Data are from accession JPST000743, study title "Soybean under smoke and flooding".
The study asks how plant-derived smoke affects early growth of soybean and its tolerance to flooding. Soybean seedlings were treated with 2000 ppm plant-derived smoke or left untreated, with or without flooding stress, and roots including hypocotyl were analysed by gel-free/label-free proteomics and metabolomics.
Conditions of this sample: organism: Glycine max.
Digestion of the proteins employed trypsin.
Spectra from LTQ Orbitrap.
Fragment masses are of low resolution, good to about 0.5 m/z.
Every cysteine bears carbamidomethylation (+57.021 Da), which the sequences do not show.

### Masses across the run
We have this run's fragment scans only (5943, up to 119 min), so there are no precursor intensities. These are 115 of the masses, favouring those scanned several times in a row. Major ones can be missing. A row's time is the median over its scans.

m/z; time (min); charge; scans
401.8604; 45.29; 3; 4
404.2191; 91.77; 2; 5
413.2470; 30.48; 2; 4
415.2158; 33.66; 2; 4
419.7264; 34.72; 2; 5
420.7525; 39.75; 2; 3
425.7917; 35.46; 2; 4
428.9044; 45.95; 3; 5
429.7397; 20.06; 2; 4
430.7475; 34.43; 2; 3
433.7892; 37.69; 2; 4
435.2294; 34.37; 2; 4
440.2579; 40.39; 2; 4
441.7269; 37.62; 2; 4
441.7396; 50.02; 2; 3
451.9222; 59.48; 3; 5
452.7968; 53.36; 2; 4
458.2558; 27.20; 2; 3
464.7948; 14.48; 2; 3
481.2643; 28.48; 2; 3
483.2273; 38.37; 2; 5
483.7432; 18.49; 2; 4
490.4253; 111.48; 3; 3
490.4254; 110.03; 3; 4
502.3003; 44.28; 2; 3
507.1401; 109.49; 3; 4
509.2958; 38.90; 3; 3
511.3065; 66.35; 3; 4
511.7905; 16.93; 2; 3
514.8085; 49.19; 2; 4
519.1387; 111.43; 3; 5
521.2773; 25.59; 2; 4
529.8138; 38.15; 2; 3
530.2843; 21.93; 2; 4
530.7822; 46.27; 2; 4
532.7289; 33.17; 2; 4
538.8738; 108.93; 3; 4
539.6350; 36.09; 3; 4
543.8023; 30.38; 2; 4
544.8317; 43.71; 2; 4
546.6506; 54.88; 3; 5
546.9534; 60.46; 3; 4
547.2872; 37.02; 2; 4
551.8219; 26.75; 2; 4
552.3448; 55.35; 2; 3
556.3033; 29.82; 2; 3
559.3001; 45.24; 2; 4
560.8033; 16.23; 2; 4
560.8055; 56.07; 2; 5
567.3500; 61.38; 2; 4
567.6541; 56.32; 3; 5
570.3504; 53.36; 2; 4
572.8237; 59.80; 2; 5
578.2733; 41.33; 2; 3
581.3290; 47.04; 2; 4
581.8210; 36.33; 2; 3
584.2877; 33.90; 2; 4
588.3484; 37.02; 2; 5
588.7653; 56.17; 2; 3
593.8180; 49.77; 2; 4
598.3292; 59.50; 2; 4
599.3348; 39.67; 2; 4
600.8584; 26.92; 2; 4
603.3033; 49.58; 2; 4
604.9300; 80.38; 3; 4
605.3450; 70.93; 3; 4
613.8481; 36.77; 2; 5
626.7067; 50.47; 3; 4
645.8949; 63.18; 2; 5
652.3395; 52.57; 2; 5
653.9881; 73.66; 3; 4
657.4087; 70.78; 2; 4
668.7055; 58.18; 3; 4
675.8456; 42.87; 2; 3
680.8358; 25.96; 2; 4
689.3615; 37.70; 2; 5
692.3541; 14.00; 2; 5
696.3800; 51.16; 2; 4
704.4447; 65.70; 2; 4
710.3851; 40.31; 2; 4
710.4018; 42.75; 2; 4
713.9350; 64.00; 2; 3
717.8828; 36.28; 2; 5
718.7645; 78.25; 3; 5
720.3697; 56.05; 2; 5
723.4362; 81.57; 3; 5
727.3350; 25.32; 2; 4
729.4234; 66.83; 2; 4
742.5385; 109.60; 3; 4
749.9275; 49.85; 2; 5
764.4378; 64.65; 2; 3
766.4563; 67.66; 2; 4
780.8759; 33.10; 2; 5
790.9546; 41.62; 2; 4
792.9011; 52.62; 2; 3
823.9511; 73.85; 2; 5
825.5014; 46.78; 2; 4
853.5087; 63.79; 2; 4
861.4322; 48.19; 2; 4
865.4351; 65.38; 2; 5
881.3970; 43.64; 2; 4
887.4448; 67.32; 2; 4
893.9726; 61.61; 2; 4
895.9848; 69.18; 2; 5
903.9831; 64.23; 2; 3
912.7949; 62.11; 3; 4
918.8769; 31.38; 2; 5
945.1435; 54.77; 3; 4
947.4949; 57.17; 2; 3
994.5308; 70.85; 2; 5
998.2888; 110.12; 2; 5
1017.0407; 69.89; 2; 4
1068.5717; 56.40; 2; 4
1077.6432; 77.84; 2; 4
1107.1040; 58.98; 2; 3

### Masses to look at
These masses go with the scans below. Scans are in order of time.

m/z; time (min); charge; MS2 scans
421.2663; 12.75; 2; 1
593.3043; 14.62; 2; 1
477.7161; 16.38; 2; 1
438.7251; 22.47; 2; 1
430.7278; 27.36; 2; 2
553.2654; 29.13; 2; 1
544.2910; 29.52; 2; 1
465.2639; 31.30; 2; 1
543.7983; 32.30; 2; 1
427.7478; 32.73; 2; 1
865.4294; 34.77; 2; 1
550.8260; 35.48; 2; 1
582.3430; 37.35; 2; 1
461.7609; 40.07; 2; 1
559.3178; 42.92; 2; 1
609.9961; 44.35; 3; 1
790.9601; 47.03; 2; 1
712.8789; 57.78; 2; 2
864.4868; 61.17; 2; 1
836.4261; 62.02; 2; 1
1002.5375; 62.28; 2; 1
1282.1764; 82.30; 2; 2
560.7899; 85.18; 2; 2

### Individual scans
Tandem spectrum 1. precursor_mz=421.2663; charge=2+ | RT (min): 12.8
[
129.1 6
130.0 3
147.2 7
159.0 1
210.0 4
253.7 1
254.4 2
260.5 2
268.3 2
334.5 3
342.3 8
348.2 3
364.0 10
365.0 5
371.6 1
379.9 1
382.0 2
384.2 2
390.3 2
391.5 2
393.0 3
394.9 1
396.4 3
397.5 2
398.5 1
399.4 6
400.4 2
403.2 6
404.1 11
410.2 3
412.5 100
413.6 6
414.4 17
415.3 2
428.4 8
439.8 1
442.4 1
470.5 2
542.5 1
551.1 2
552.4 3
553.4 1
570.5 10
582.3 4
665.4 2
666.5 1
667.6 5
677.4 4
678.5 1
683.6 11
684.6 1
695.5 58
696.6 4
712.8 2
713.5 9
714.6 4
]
Interpreted peaks: y(1) at 147.2; y(4) at 414.4; y(5) at 570.5; y(6) at 683.6; y(6) 2+ at 342.3; y(7) 2+ at 393.0; b(4) at 428.4; b(6) at 582.3; b(7) at 695.5; y(4)-H2O at 396.4; b(7)-H2O at 677.4; prec-H2O 2+ at 412.5; y(4) iso1 at 415.3; y(6) iso1 at 684.6; b(7) iso1 at 696.6
Suggested sequence: GTIRPGLK (confidence 85%); alternatively another sequence or form (confidence 15%)

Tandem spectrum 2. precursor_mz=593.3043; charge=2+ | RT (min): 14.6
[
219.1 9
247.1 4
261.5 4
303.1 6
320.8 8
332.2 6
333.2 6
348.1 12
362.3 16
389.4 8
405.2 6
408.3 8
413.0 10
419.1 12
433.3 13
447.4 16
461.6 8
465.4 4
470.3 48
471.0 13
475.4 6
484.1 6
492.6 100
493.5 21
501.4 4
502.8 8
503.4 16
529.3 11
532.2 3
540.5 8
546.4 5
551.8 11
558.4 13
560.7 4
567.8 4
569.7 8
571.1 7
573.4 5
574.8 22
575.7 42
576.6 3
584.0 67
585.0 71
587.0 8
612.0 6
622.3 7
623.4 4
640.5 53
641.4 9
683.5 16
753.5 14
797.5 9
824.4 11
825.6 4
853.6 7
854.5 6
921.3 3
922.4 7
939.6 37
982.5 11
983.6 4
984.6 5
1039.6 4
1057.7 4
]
Interpreted peaks: y(3) at 332.2; y(4) at 389.4; y(5) at 503.4; y(6) at 640.5; y(6) 2+ at 320.8; y(7) at 753.5; y(8) at 824.4; y(8) 2+ at 413.0; y(9) at 939.6; y(9) 2+ at 470.3; b(2) at 247.1; b(3) at 362.3; b(4) at 433.3; b(5) at 546.4; b(6) at 683.5; b(7) at 797.5; b(8) at 854.5; b(9) at 982.5; b(10) at 1039.6; y(9)-H2O 2+ at 461.6; prec-H2O 2+ at 584.0; y(6) iso1 at 641.4; y(8) iso1 at 825.6; b(9) iso1 at 983.6
Suggested sequence: FVDAIHNGQGK (confidence 99%)

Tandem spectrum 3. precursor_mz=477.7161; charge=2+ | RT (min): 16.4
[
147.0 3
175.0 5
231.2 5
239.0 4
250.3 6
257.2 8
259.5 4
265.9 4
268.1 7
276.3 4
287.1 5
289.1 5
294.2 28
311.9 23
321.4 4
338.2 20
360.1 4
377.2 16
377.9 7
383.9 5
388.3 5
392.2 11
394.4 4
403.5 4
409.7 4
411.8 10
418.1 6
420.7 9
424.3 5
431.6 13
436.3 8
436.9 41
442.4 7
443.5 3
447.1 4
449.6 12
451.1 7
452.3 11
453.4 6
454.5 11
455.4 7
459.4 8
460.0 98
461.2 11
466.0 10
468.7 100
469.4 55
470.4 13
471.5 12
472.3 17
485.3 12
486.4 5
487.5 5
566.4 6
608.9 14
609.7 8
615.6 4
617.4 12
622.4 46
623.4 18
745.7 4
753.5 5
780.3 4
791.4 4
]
Interpreted peaks: y(2) at 338.2; y(3) at 485.3; y(4) at 622.4; y(4) 2+ at 311.9; y(5) at 753.5; y(5) 2+ at 377.2; y(6) 2+ at 420.7; b(6) at 617.4; b(7) at 780.3; y(6)-H2O 2+ at 411.8; b(5)-H2O at 452.3; prec-H2O 2+ at 468.7; y(3) iso1 at 486.4; y(4) iso1 at 623.4
Suggested sequence: GGSMHFYR (confidence 99%)

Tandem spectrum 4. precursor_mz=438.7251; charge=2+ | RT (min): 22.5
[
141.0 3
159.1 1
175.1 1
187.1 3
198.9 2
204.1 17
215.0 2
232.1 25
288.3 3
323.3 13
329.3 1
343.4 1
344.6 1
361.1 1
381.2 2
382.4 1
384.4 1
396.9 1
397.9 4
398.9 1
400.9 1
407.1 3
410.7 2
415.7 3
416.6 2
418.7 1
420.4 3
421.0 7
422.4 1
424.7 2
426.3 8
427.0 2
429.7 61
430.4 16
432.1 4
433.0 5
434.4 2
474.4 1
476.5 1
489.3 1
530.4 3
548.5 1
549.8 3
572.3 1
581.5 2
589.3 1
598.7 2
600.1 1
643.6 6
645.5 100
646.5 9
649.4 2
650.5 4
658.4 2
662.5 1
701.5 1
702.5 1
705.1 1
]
Interpreted peaks: y(2) at 288.3; y(5) at 645.5; y(5) 2+ at 323.3; b(2) at 232.1; y(4)-H2O at 530.4; a(2) at 204.1; prec-H2O 2+ at 429.7; y(5) iso1 at 646.5
Suggested sequence: CAPLM(+15.99)LR (confidence 85%); alternatively another sequence or form (confidence 15%)

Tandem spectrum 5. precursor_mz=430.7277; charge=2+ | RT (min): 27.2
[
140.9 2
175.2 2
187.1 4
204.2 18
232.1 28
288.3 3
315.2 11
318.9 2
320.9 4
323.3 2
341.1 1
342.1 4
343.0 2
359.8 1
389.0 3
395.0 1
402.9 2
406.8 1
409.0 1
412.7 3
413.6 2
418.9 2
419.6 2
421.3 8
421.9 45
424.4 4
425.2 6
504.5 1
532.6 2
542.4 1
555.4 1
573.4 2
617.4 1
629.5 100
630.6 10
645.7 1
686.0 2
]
Relative to scan 4, the neutral mass is about 15.99 Da lighter. The peaks in common include scan 4's b(2) and y(2). Moved by the same mass, divided by the ion's charge: that scan's y(5) to 629.5, y(5) 2+ to 315.2.
Interpreted peaks: y(2) at 288.3; y(5) at 629.5; y(5) 2+ at 315.2; b(2) at 232.1; b(4)-H2O at 424.4; a(2) at 204.2; prec-H2O 2+ at 421.9; y(5) iso1 at 630.6
Suggested sequence: CAPLMLR (confidence 95%)

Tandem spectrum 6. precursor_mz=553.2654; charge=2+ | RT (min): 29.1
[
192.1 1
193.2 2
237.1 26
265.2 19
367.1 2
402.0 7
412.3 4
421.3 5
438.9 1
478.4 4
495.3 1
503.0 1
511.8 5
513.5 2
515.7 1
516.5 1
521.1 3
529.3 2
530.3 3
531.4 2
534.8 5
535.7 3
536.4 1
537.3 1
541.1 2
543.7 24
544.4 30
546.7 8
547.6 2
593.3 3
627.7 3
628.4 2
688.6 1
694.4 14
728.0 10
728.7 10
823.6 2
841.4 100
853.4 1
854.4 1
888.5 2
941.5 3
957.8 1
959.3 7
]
Interpreted peaks: y(4) at 478.4; y(5) at 593.3; y(6) at 694.4; y(7) at 841.4; y(7) 2+ at 421.3; b(2) at 265.2; b(3) at 412.3; b(5) at 628.4; b(7) at 888.5; y(7)-H2O at 823.6; b(4)-H2O at 495.3; b(8)-H2O at 941.5; a(2) at 237.1; prec-H2O 2+ at 544.4
Suggested sequence: TYFTDM(+15.99)LAK (confidence 99%)

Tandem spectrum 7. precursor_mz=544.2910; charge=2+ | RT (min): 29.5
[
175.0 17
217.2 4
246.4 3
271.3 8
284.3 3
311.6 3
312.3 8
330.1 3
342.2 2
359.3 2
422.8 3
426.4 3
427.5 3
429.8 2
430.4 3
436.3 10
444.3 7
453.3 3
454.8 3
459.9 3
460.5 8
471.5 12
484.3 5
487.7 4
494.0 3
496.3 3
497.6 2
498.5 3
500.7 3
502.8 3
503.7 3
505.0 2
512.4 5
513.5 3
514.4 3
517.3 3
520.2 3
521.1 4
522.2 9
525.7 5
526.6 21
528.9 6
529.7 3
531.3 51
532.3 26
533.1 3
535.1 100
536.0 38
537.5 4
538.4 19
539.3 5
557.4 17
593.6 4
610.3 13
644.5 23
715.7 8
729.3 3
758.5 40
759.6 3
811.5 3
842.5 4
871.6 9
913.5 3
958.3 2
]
Interpreted peaks: y(1) at 175.0; y(2) at 246.4; y(3) at 359.3; y(5) at 531.3; y(6) at 644.5; y(7) at 758.5; y(8) at 871.6; y(8) 2+ at 436.3; b(2) at 217.2; b(3) at 330.1; b(4) at 444.3; b(5) at 557.4; b(7) at 729.3; b(8) at 842.5; b(9) at 913.5; y(3)-NH3 at 342.2; b(3)-H2O at 312.3; b(4)-H2O at 426.4; prec-H2O 2+ at 535.1; y(7) iso1 at 759.6
Suggested sequence: DTININ(+0.98)GLAR (confidence 95%)

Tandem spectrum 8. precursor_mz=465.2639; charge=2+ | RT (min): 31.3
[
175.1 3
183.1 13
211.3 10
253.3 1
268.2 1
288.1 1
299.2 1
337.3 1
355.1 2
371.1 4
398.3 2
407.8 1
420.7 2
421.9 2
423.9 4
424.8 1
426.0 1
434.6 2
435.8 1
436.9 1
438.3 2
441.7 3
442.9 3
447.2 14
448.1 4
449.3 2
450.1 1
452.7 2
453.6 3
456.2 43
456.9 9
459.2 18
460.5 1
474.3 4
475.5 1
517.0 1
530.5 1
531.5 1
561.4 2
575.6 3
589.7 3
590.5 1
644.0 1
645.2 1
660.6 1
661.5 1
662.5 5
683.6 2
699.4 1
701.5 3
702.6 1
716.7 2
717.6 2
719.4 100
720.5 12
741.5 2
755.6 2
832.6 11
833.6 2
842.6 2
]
Interpreted peaks: y(1) at 175.1; y(3) at 474.3; y(4) at 575.6; y(5) at 662.5; y(6) at 719.4; y(7) at 832.6; b(2) at 211.3; y(6)-H2O at 701.5; b(5)-H2O at 438.3; a(2) at 183.1; y(3) iso1 at 475.5; y(6)-H2O iso1 at 702.6; y(6) iso1 at 720.5; y(7) iso1 at 833.6
Suggested sequence: PLGSTWIR (confidence 99%)

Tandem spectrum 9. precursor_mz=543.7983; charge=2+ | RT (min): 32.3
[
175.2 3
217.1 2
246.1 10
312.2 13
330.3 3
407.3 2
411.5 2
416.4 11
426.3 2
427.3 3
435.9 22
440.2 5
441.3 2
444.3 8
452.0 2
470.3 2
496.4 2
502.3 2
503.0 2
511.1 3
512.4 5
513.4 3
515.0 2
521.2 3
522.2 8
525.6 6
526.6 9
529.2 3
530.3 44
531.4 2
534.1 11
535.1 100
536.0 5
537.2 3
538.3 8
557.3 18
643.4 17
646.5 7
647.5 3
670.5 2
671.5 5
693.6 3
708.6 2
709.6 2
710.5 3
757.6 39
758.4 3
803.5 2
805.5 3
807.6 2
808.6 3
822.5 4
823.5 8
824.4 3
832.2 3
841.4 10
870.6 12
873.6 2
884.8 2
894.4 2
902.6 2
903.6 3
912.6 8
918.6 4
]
Against scan 7, the neutral mass is about 0.99 Da lighter. Recurring here: scan 7's b(2), b(3), b(4), b(5), y(1), y(2) and y(8) 2+.
Interpreted peaks: y(1) at 175.2; y(2) at 246.1; y(4) at 416.4; y(5) at 530.3; y(6) at 643.4; y(7) at 757.6; y(8) at 870.6; y(8) 2+ at 435.9; b(2) at 217.1; b(3) at 330.3; b(4) at 444.3; b(5) at 557.3; b(6) at 671.5; b(8) at 841.4; b(9) at 912.6; b(3)-H2O at 312.2; b(4)-H2O at 426.3; b(4)-NH3 at 427.3; b(7)-H2O at 710.5; b(8)-H2O at 823.5; prec-H2O 2+ at 535.1; y(5) iso1 at 531.4; y(7) iso1 at 758.4
Suggested sequence: DTININGLAR (confidence 99%)

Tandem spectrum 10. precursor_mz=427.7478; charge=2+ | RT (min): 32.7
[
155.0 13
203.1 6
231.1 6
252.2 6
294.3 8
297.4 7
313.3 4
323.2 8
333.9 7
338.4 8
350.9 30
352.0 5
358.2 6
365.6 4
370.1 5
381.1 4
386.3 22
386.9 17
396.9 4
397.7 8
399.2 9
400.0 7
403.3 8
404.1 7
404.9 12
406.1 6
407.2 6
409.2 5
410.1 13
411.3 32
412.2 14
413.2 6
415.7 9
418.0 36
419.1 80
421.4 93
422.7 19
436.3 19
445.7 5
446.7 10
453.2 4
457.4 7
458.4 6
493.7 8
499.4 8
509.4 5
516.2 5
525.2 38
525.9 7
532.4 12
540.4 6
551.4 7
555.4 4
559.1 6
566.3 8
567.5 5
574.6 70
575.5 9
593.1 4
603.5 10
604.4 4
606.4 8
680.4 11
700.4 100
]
Interpreted peaks: y(4) at 532.4; y(5) at 603.5; y(6) at 700.4; y(6) 2+ at 350.9; y(7) 2+ at 399.2; b(2) at 155.0; b(3) at 252.2; b(4) at 323.2; b(5) at 436.3; b(7) at 680.4; prec-H2O 2+ at 419.1; y(5) iso1 at 604.4
Suggested sequence: GPPALPFR (confidence 99%)

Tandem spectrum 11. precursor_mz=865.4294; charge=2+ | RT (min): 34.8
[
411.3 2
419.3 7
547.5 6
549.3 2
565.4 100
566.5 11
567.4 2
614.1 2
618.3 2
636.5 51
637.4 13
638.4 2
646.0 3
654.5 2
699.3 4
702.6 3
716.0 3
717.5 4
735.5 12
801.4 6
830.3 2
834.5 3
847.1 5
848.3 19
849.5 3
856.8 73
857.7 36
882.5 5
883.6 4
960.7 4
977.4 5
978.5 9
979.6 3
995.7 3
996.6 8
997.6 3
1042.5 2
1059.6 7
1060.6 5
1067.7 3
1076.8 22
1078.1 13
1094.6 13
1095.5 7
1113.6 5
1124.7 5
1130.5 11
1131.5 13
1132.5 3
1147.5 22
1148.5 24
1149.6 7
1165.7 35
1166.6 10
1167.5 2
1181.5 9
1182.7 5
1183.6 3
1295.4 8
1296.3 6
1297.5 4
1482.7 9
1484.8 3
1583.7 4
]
Interpreted peaks: y(3) at 411.3; y(5) at 565.4; y(6) at 636.5; y(7) at 735.5; y(8) at 882.5; y(9) at 996.6; y(10) at 1067.7; y(11) at 1124.7; y(12) at 1181.5; y(13) at 1295.4; b(5) at 549.3; b(9) at 848.3; b(10) at 995.7; b(11) at 1094.6; b(12) at 1165.7; b(15) at 1482.7; b(16) at 1583.7; y(5)-H2O at 547.5; y(6)-H2O at 618.3; b(9)-H2O at 830.3; b(10)-H2O at 977.4; b(12)-H2O at 1147.5; b(12)-NH3 at 1148.5; b(10)-NH3 or y(9)-H2O at 978.5; prec-H2O 2+ at 856.8; y(5) iso1 at 566.5; y(6) iso1 at 637.4; b(9) iso1 at 849.5; y(9) iso1 at 997.6; b(11) iso1 at 1095.5; b(12)-NH3 iso1 at 1149.6; b(12) iso1 at 1166.6; y(12) iso1 at 1182.7; y(13) iso1 at 1296.3
Suggested sequence: YGTLNGGANFVAPGYTK (confidence 99%)

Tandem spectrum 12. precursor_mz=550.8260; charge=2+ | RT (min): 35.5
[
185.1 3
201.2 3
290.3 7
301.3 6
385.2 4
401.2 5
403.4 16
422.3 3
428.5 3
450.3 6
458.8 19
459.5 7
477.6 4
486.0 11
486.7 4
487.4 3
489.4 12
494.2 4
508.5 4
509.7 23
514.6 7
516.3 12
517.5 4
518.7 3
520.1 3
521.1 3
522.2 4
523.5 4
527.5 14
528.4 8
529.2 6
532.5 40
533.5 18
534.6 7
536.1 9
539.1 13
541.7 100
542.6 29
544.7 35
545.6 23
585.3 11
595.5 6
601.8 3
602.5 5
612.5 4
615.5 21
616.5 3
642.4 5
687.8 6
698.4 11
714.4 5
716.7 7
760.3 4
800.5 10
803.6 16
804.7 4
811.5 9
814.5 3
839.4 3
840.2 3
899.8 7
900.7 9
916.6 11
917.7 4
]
Interpreted peaks: y(4) at 489.4; y(5) at 602.5; y(6) at 716.7; y(7) at 803.6; y(8) at 916.6; y(8) 2+ at 458.8; b(2) at 185.1; b(4) at 385.2; b(6) at 612.5; b(6)-NH3 at 595.5; prec-H2O 2+ at 541.7; y(7) iso1 at 804.7; y(8) iso1 at 917.7
Suggested sequence: LALSNINSLR (confidence 65%); alternatively another sequence or form (confidence 35%)

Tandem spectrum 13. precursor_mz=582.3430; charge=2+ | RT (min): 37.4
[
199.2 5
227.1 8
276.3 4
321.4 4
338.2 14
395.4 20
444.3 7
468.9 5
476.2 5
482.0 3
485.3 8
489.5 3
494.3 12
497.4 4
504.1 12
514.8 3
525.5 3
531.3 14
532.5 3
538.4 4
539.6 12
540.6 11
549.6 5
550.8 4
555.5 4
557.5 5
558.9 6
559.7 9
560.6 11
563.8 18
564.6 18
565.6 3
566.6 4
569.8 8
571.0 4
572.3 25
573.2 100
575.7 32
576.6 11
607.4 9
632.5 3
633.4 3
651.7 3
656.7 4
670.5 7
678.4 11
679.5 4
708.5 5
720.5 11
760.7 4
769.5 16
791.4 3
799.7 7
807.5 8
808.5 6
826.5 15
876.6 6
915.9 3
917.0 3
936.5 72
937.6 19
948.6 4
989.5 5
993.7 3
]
Interpreted peaks: y(2) at 338.2; y(3) at 395.4; y(4) at 494.3; y(5) at 607.4; y(6) at 720.5; y(7) at 791.4; y(9) at 993.7; y(9) 2+ at 497.4; b(5) at 444.3; b(7) at 670.5; b(8) at 769.5; b(9) at 826.5; b(10) at 989.5; y(4)-H2O at 476.2; prec-H2O 2+ at 573.2
Suggested sequence: AVTTAILVGYR (confidence 99%)

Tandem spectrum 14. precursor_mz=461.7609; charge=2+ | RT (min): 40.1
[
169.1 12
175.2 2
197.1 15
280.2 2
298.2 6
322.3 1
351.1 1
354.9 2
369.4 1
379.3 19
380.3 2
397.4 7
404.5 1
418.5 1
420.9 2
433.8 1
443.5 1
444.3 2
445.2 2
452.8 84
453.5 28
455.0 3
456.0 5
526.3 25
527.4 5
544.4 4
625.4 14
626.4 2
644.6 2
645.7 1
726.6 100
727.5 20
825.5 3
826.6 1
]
Interpreted peaks: y(1) at 175.2; y(3) at 379.3; y(4) at 526.3; y(5) at 625.4; y(6) at 726.6; y(7) at 825.5; b(2) at 197.1; b(3) at 298.2; b(4) at 397.4; b(5) at 544.4; a(2) at 169.1; prec-H2O 2+ at 452.8; prec-NH3 2+ at 453.5; y(3) iso1 at 380.3; y(4) iso1 at 527.4; y(5) iso1 at 626.4; y(6) iso1 at 727.5; y(7) iso1 at 826.6
Suggested sequence: PVTVFGFR (confidence 99%)

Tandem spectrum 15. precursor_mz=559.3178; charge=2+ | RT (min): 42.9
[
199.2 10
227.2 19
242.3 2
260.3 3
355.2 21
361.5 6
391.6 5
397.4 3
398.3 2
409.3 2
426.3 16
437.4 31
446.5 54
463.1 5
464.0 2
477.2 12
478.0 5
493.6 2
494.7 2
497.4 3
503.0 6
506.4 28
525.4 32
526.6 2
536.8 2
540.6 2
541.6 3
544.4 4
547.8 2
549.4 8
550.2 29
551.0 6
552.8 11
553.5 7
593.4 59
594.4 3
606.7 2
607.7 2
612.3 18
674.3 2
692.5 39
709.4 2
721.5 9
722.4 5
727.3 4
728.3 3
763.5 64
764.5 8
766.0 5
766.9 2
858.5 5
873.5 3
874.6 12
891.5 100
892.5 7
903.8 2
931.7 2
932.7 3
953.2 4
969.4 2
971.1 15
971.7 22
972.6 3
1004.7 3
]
Interpreted peaks: y(2) at 260.3; y(4) at 506.4; y(5) at 593.4; y(6) at 692.5; y(7) at 763.5; y(8) at 891.5; y(8) 2+ at 446.5; y(9) at 1004.7; y(9) 2+ at 503.0; b(2) at 227.2; b(3) at 355.2; b(4) at 426.3; b(5) at 525.4; b(6) at 612.3; b(7) at 727.3; b(8) at 858.5; b(9) at 971.7; y(8)-H2O at 873.5; y(8)-H2O 2+ at 437.4; b(4)-NH3 at 409.3; b(7)-H2O at 709.4; a(2) at 199.2; a(5) at 497.4; prec-H2O 2+ at 550.2; b(5) iso1 at 526.6; y(7) iso1 at 764.5; y(8) iso1 at 892.5; b(9) iso1 at 972.6
Suggested sequence: ILQAVSDMLK (confidence 99%)

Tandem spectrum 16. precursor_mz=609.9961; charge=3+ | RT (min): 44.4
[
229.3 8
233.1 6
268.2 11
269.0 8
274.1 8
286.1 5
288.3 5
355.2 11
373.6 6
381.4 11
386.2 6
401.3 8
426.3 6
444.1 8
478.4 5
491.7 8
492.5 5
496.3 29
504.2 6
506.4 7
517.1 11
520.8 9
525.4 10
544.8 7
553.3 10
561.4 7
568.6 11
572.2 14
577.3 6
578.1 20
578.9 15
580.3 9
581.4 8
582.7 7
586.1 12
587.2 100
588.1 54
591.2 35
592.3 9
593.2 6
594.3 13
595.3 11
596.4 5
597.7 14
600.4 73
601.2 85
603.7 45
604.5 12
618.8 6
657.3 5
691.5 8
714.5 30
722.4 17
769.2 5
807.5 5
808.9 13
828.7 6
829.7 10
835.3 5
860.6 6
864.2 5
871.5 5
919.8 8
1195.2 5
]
Interpreted peaks: no assignments
Suggested sequence: unknown

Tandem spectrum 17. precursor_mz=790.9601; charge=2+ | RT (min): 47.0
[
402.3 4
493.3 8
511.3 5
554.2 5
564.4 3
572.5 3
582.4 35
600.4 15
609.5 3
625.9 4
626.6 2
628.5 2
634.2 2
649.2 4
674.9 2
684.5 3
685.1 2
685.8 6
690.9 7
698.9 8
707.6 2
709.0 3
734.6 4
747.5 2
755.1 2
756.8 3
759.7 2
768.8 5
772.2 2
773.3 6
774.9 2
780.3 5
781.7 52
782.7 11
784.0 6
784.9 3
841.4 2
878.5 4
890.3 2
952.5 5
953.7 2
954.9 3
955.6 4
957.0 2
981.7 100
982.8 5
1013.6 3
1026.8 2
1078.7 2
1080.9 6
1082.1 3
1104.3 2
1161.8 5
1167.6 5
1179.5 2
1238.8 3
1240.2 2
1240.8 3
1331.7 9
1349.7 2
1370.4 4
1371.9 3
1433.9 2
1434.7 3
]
Interpreted peaks: y(4) at 402.3; y(6) at 628.5; y(10) at 981.7; y(11) at 1080.9; y(12) at 1167.6; y(13) at 1238.8; b(7) at 600.4; b(7)-H2O at 582.4; b(10)-H2O at 878.5; b(13)-H2O at 1161.8; b(15)-H2O at 1331.7; a(7) at 572.5; prec-H2O 2+ at 781.7; y(10) iso1 at 982.8
Suggested sequence: AITGASVPAQGLLGLGR (confidence 99%)

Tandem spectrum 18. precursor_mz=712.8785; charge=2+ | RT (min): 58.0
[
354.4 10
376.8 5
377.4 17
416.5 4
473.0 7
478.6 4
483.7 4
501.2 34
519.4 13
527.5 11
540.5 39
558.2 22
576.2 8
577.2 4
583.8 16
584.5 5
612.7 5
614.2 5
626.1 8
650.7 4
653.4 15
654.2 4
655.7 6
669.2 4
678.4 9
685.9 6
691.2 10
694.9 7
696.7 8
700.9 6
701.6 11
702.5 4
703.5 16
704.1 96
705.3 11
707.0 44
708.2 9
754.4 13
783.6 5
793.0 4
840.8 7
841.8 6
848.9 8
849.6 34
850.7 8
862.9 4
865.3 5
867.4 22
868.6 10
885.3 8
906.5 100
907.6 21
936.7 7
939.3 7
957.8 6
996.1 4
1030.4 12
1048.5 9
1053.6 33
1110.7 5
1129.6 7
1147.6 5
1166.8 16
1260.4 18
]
Interpreted peaks: y(3) at 377.4; y(4) at 540.5; y(5) at 653.4; y(6) 2+ at 376.8; y(7) at 849.6; y(8) at 906.5; y(9) at 1053.6; y(9) 2+ at 527.5; y(10) at 1166.8; y(10) 2+ at 583.8; b(4) at 519.4; b(5) at 576.2; b(9) at 1048.5; b(10) at 1147.6; b(3)-H2O at 354.4; b(4)-H2O at 501.2; b(5)-H2O at 558.2; b(7)-H2O at 754.4; b(8)-H2O at 867.4; b(10)-H2O at 1129.6; prec-H2O 2+ at 704.1; y(7) iso1 at 850.7; b(8)-H2O iso1 at 868.6; y(8) iso1 at 907.6
Suggested sequence: EELFGPVLYVMK (confidence 99%)

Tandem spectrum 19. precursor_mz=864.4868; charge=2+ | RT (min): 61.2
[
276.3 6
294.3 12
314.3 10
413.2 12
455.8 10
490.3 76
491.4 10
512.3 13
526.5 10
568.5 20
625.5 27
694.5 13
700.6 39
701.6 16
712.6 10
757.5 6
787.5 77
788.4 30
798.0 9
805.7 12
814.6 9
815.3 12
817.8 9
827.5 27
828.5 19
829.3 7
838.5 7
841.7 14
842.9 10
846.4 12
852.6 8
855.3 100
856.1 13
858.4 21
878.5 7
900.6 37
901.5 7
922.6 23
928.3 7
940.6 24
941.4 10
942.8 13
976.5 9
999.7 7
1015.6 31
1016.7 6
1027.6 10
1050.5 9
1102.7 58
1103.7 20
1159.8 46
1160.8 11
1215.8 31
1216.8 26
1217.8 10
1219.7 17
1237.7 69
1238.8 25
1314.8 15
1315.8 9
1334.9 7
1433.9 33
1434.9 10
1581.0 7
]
Interpreted peaks: y(2) at 294.3; y(4) at 490.3; y(6) at 700.6; y(7) at 787.5; y(8) at 900.6; y(9) at 1015.6; y(10) at 1102.7; y(11) at 1215.8; y(12) at 1314.8; y(15) 2+ at 814.6; b(4) at 413.2; b(5) at 512.3; b(6) at 625.5; b(7) at 712.6; b(8) at 827.5; b(9) at 940.6; b(10) at 1027.6; b(12) at 1237.7; b(13) at 1334.9; b(14) at 1433.9; b(15) at 1581.0; y(2)-H2O at 276.3; b(7)-H2O at 694.5; b(9)-H2O at 922.6; b(12)-H2O at 1219.7; a(10) at 999.7; prec-H2O 2+ at 855.3; y(4) iso1 at 491.4; y(6) iso1 at 701.6; y(7) iso1 at 788.4; y(8) iso1 at 901.5; b(9) iso1 at 941.4; y(9) iso1 at 1016.7; y(10) iso1 at 1103.7; y(11) iso1 at 1216.8; b(12) iso1 at 1238.8; y(12) iso1 at 1315.8; b(14) iso1 at 1434.9
Suggested sequence: VPTDVLSDISPIPVFK at M+1 (confidence 99%)

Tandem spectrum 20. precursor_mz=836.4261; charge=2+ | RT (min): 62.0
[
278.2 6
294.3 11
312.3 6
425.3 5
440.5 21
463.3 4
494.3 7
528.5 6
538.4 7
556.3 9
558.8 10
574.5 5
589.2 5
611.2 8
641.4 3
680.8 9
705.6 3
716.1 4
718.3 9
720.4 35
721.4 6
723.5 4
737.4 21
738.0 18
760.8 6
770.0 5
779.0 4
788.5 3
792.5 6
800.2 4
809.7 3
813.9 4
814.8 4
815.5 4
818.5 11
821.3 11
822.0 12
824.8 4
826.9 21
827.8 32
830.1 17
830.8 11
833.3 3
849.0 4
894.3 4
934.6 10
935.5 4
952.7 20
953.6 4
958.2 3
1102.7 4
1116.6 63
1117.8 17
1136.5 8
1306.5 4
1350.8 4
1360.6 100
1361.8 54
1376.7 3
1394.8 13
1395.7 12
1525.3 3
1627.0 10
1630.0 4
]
Interpreted peaks: y(2) at 278.2; y(4) at 494.3; y(6) at 720.4; y(7) at 833.3; y(9) at 1116.6; y(9) 2+ at 558.8; y(11) at 1360.6; y(11) 2+ at 680.8; y(12) 2+ at 737.4; b(3) at 312.3; b(5) at 556.3; b(8) at 952.7; b(12) at 1394.8; y(7)-H2O at 815.5; b(3)-H2O at 294.3; b(5)-H2O at 538.4; b(8)-H2O at 934.6; b(12)-H2O at 1376.7; a(5) at 528.5; prec-H2O 2+ at 827.8; y(6) iso1 at 721.4; b(8)-H2O iso1 at 935.5; b(8) iso1 at 953.6; y(9) iso1 at 1117.8; y(11) iso1 at 1361.8; b(12) iso1 at 1395.7
Suggested sequence: PTLPFPWLPETDMK (confidence 99%)

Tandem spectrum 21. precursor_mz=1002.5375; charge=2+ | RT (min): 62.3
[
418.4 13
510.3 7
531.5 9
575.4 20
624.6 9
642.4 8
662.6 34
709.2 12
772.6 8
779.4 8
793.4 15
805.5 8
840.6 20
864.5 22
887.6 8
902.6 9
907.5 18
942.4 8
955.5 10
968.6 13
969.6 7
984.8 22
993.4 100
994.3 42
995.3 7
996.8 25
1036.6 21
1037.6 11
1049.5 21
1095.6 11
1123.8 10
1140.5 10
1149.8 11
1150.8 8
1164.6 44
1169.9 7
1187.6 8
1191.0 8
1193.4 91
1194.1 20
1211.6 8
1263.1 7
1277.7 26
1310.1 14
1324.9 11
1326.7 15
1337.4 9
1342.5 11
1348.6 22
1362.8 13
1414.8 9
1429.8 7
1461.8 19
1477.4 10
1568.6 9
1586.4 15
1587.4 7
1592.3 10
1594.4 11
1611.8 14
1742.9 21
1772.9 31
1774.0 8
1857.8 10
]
Interpreted peaks: y(5) at 575.4; y(6) at 662.6; y(7) at 793.4; y(8) at 864.5; y(10) at 1049.5; y(11) at 1164.6; y(12) at 1277.7; y(13) at 1348.6; y(14) at 1461.8; b(8) at 840.6; b(9) at 955.5; b(11) at 1140.5; b(12) at 1211.6; b(13) at 1342.5; b(14) at 1429.8; b(17) at 1742.9; b(18) at 1857.8; b(16)-H2O at 1611.8; prec-H2O 2+ at 993.4
Suggested sequence: QTITVLALDNAAMSSLLDK (confidence 98%)

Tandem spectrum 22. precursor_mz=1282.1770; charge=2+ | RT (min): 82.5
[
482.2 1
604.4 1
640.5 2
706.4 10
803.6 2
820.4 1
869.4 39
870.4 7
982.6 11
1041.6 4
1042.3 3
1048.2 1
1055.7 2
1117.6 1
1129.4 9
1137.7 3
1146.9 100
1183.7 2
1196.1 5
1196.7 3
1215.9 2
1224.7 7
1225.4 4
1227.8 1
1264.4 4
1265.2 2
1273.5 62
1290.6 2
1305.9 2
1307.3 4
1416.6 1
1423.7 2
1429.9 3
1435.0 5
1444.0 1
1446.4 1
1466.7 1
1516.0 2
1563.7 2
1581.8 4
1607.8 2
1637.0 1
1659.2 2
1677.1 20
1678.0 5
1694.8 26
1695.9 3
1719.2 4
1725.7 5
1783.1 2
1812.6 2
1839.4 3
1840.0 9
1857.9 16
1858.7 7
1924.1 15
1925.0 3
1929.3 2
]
Interpreted peaks: no assignments
Suggested sequence: unassigned

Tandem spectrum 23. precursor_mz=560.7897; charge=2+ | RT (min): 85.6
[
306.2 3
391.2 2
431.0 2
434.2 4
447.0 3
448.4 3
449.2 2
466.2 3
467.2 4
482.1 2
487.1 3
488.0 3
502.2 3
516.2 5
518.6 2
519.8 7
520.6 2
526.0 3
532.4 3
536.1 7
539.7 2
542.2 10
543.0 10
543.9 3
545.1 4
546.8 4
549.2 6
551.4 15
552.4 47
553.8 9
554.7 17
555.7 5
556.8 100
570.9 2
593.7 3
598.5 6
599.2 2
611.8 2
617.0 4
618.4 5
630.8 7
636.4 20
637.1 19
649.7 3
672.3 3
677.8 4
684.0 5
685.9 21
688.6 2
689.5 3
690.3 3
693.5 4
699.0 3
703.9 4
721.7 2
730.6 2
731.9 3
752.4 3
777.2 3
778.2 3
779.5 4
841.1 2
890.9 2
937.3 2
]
Interpreted peaks: no assignments
Suggested sequence: unknown

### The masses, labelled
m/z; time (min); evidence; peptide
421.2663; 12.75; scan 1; GTIRPGLK
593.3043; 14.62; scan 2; FVDAIHNGQGK
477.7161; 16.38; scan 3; GGSMHFYR
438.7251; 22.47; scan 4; CAPLM(+15.99)LR
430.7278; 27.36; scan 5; CAPLMLR
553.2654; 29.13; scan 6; TYFTDM(+15.99)LAK
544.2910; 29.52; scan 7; DTININ(+0.98)GLAR
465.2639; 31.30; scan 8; PLGSTWIR
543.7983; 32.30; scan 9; DTININGLAR
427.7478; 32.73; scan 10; GPPALPFR
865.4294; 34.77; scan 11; YGTLNGGANFVAPGYTK
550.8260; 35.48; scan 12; LALSNINSLR (uncertain)
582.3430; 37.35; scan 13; AVTTAILVGYR
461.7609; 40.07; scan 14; PVTVFGFR
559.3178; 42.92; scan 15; ILQAVSDMLK
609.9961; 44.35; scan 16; not assigned
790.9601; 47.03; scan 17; AITGASVPAQGLLGLGR
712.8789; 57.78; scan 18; EELFGPVLYVMK
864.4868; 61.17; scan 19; VPTDVLSDISPIPVFK at M+1
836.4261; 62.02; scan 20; PTLPFPWLPETDMK
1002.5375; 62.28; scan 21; QTITVLALDNAAMSSLLDK
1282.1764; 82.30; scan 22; not assigned
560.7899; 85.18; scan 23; not assigned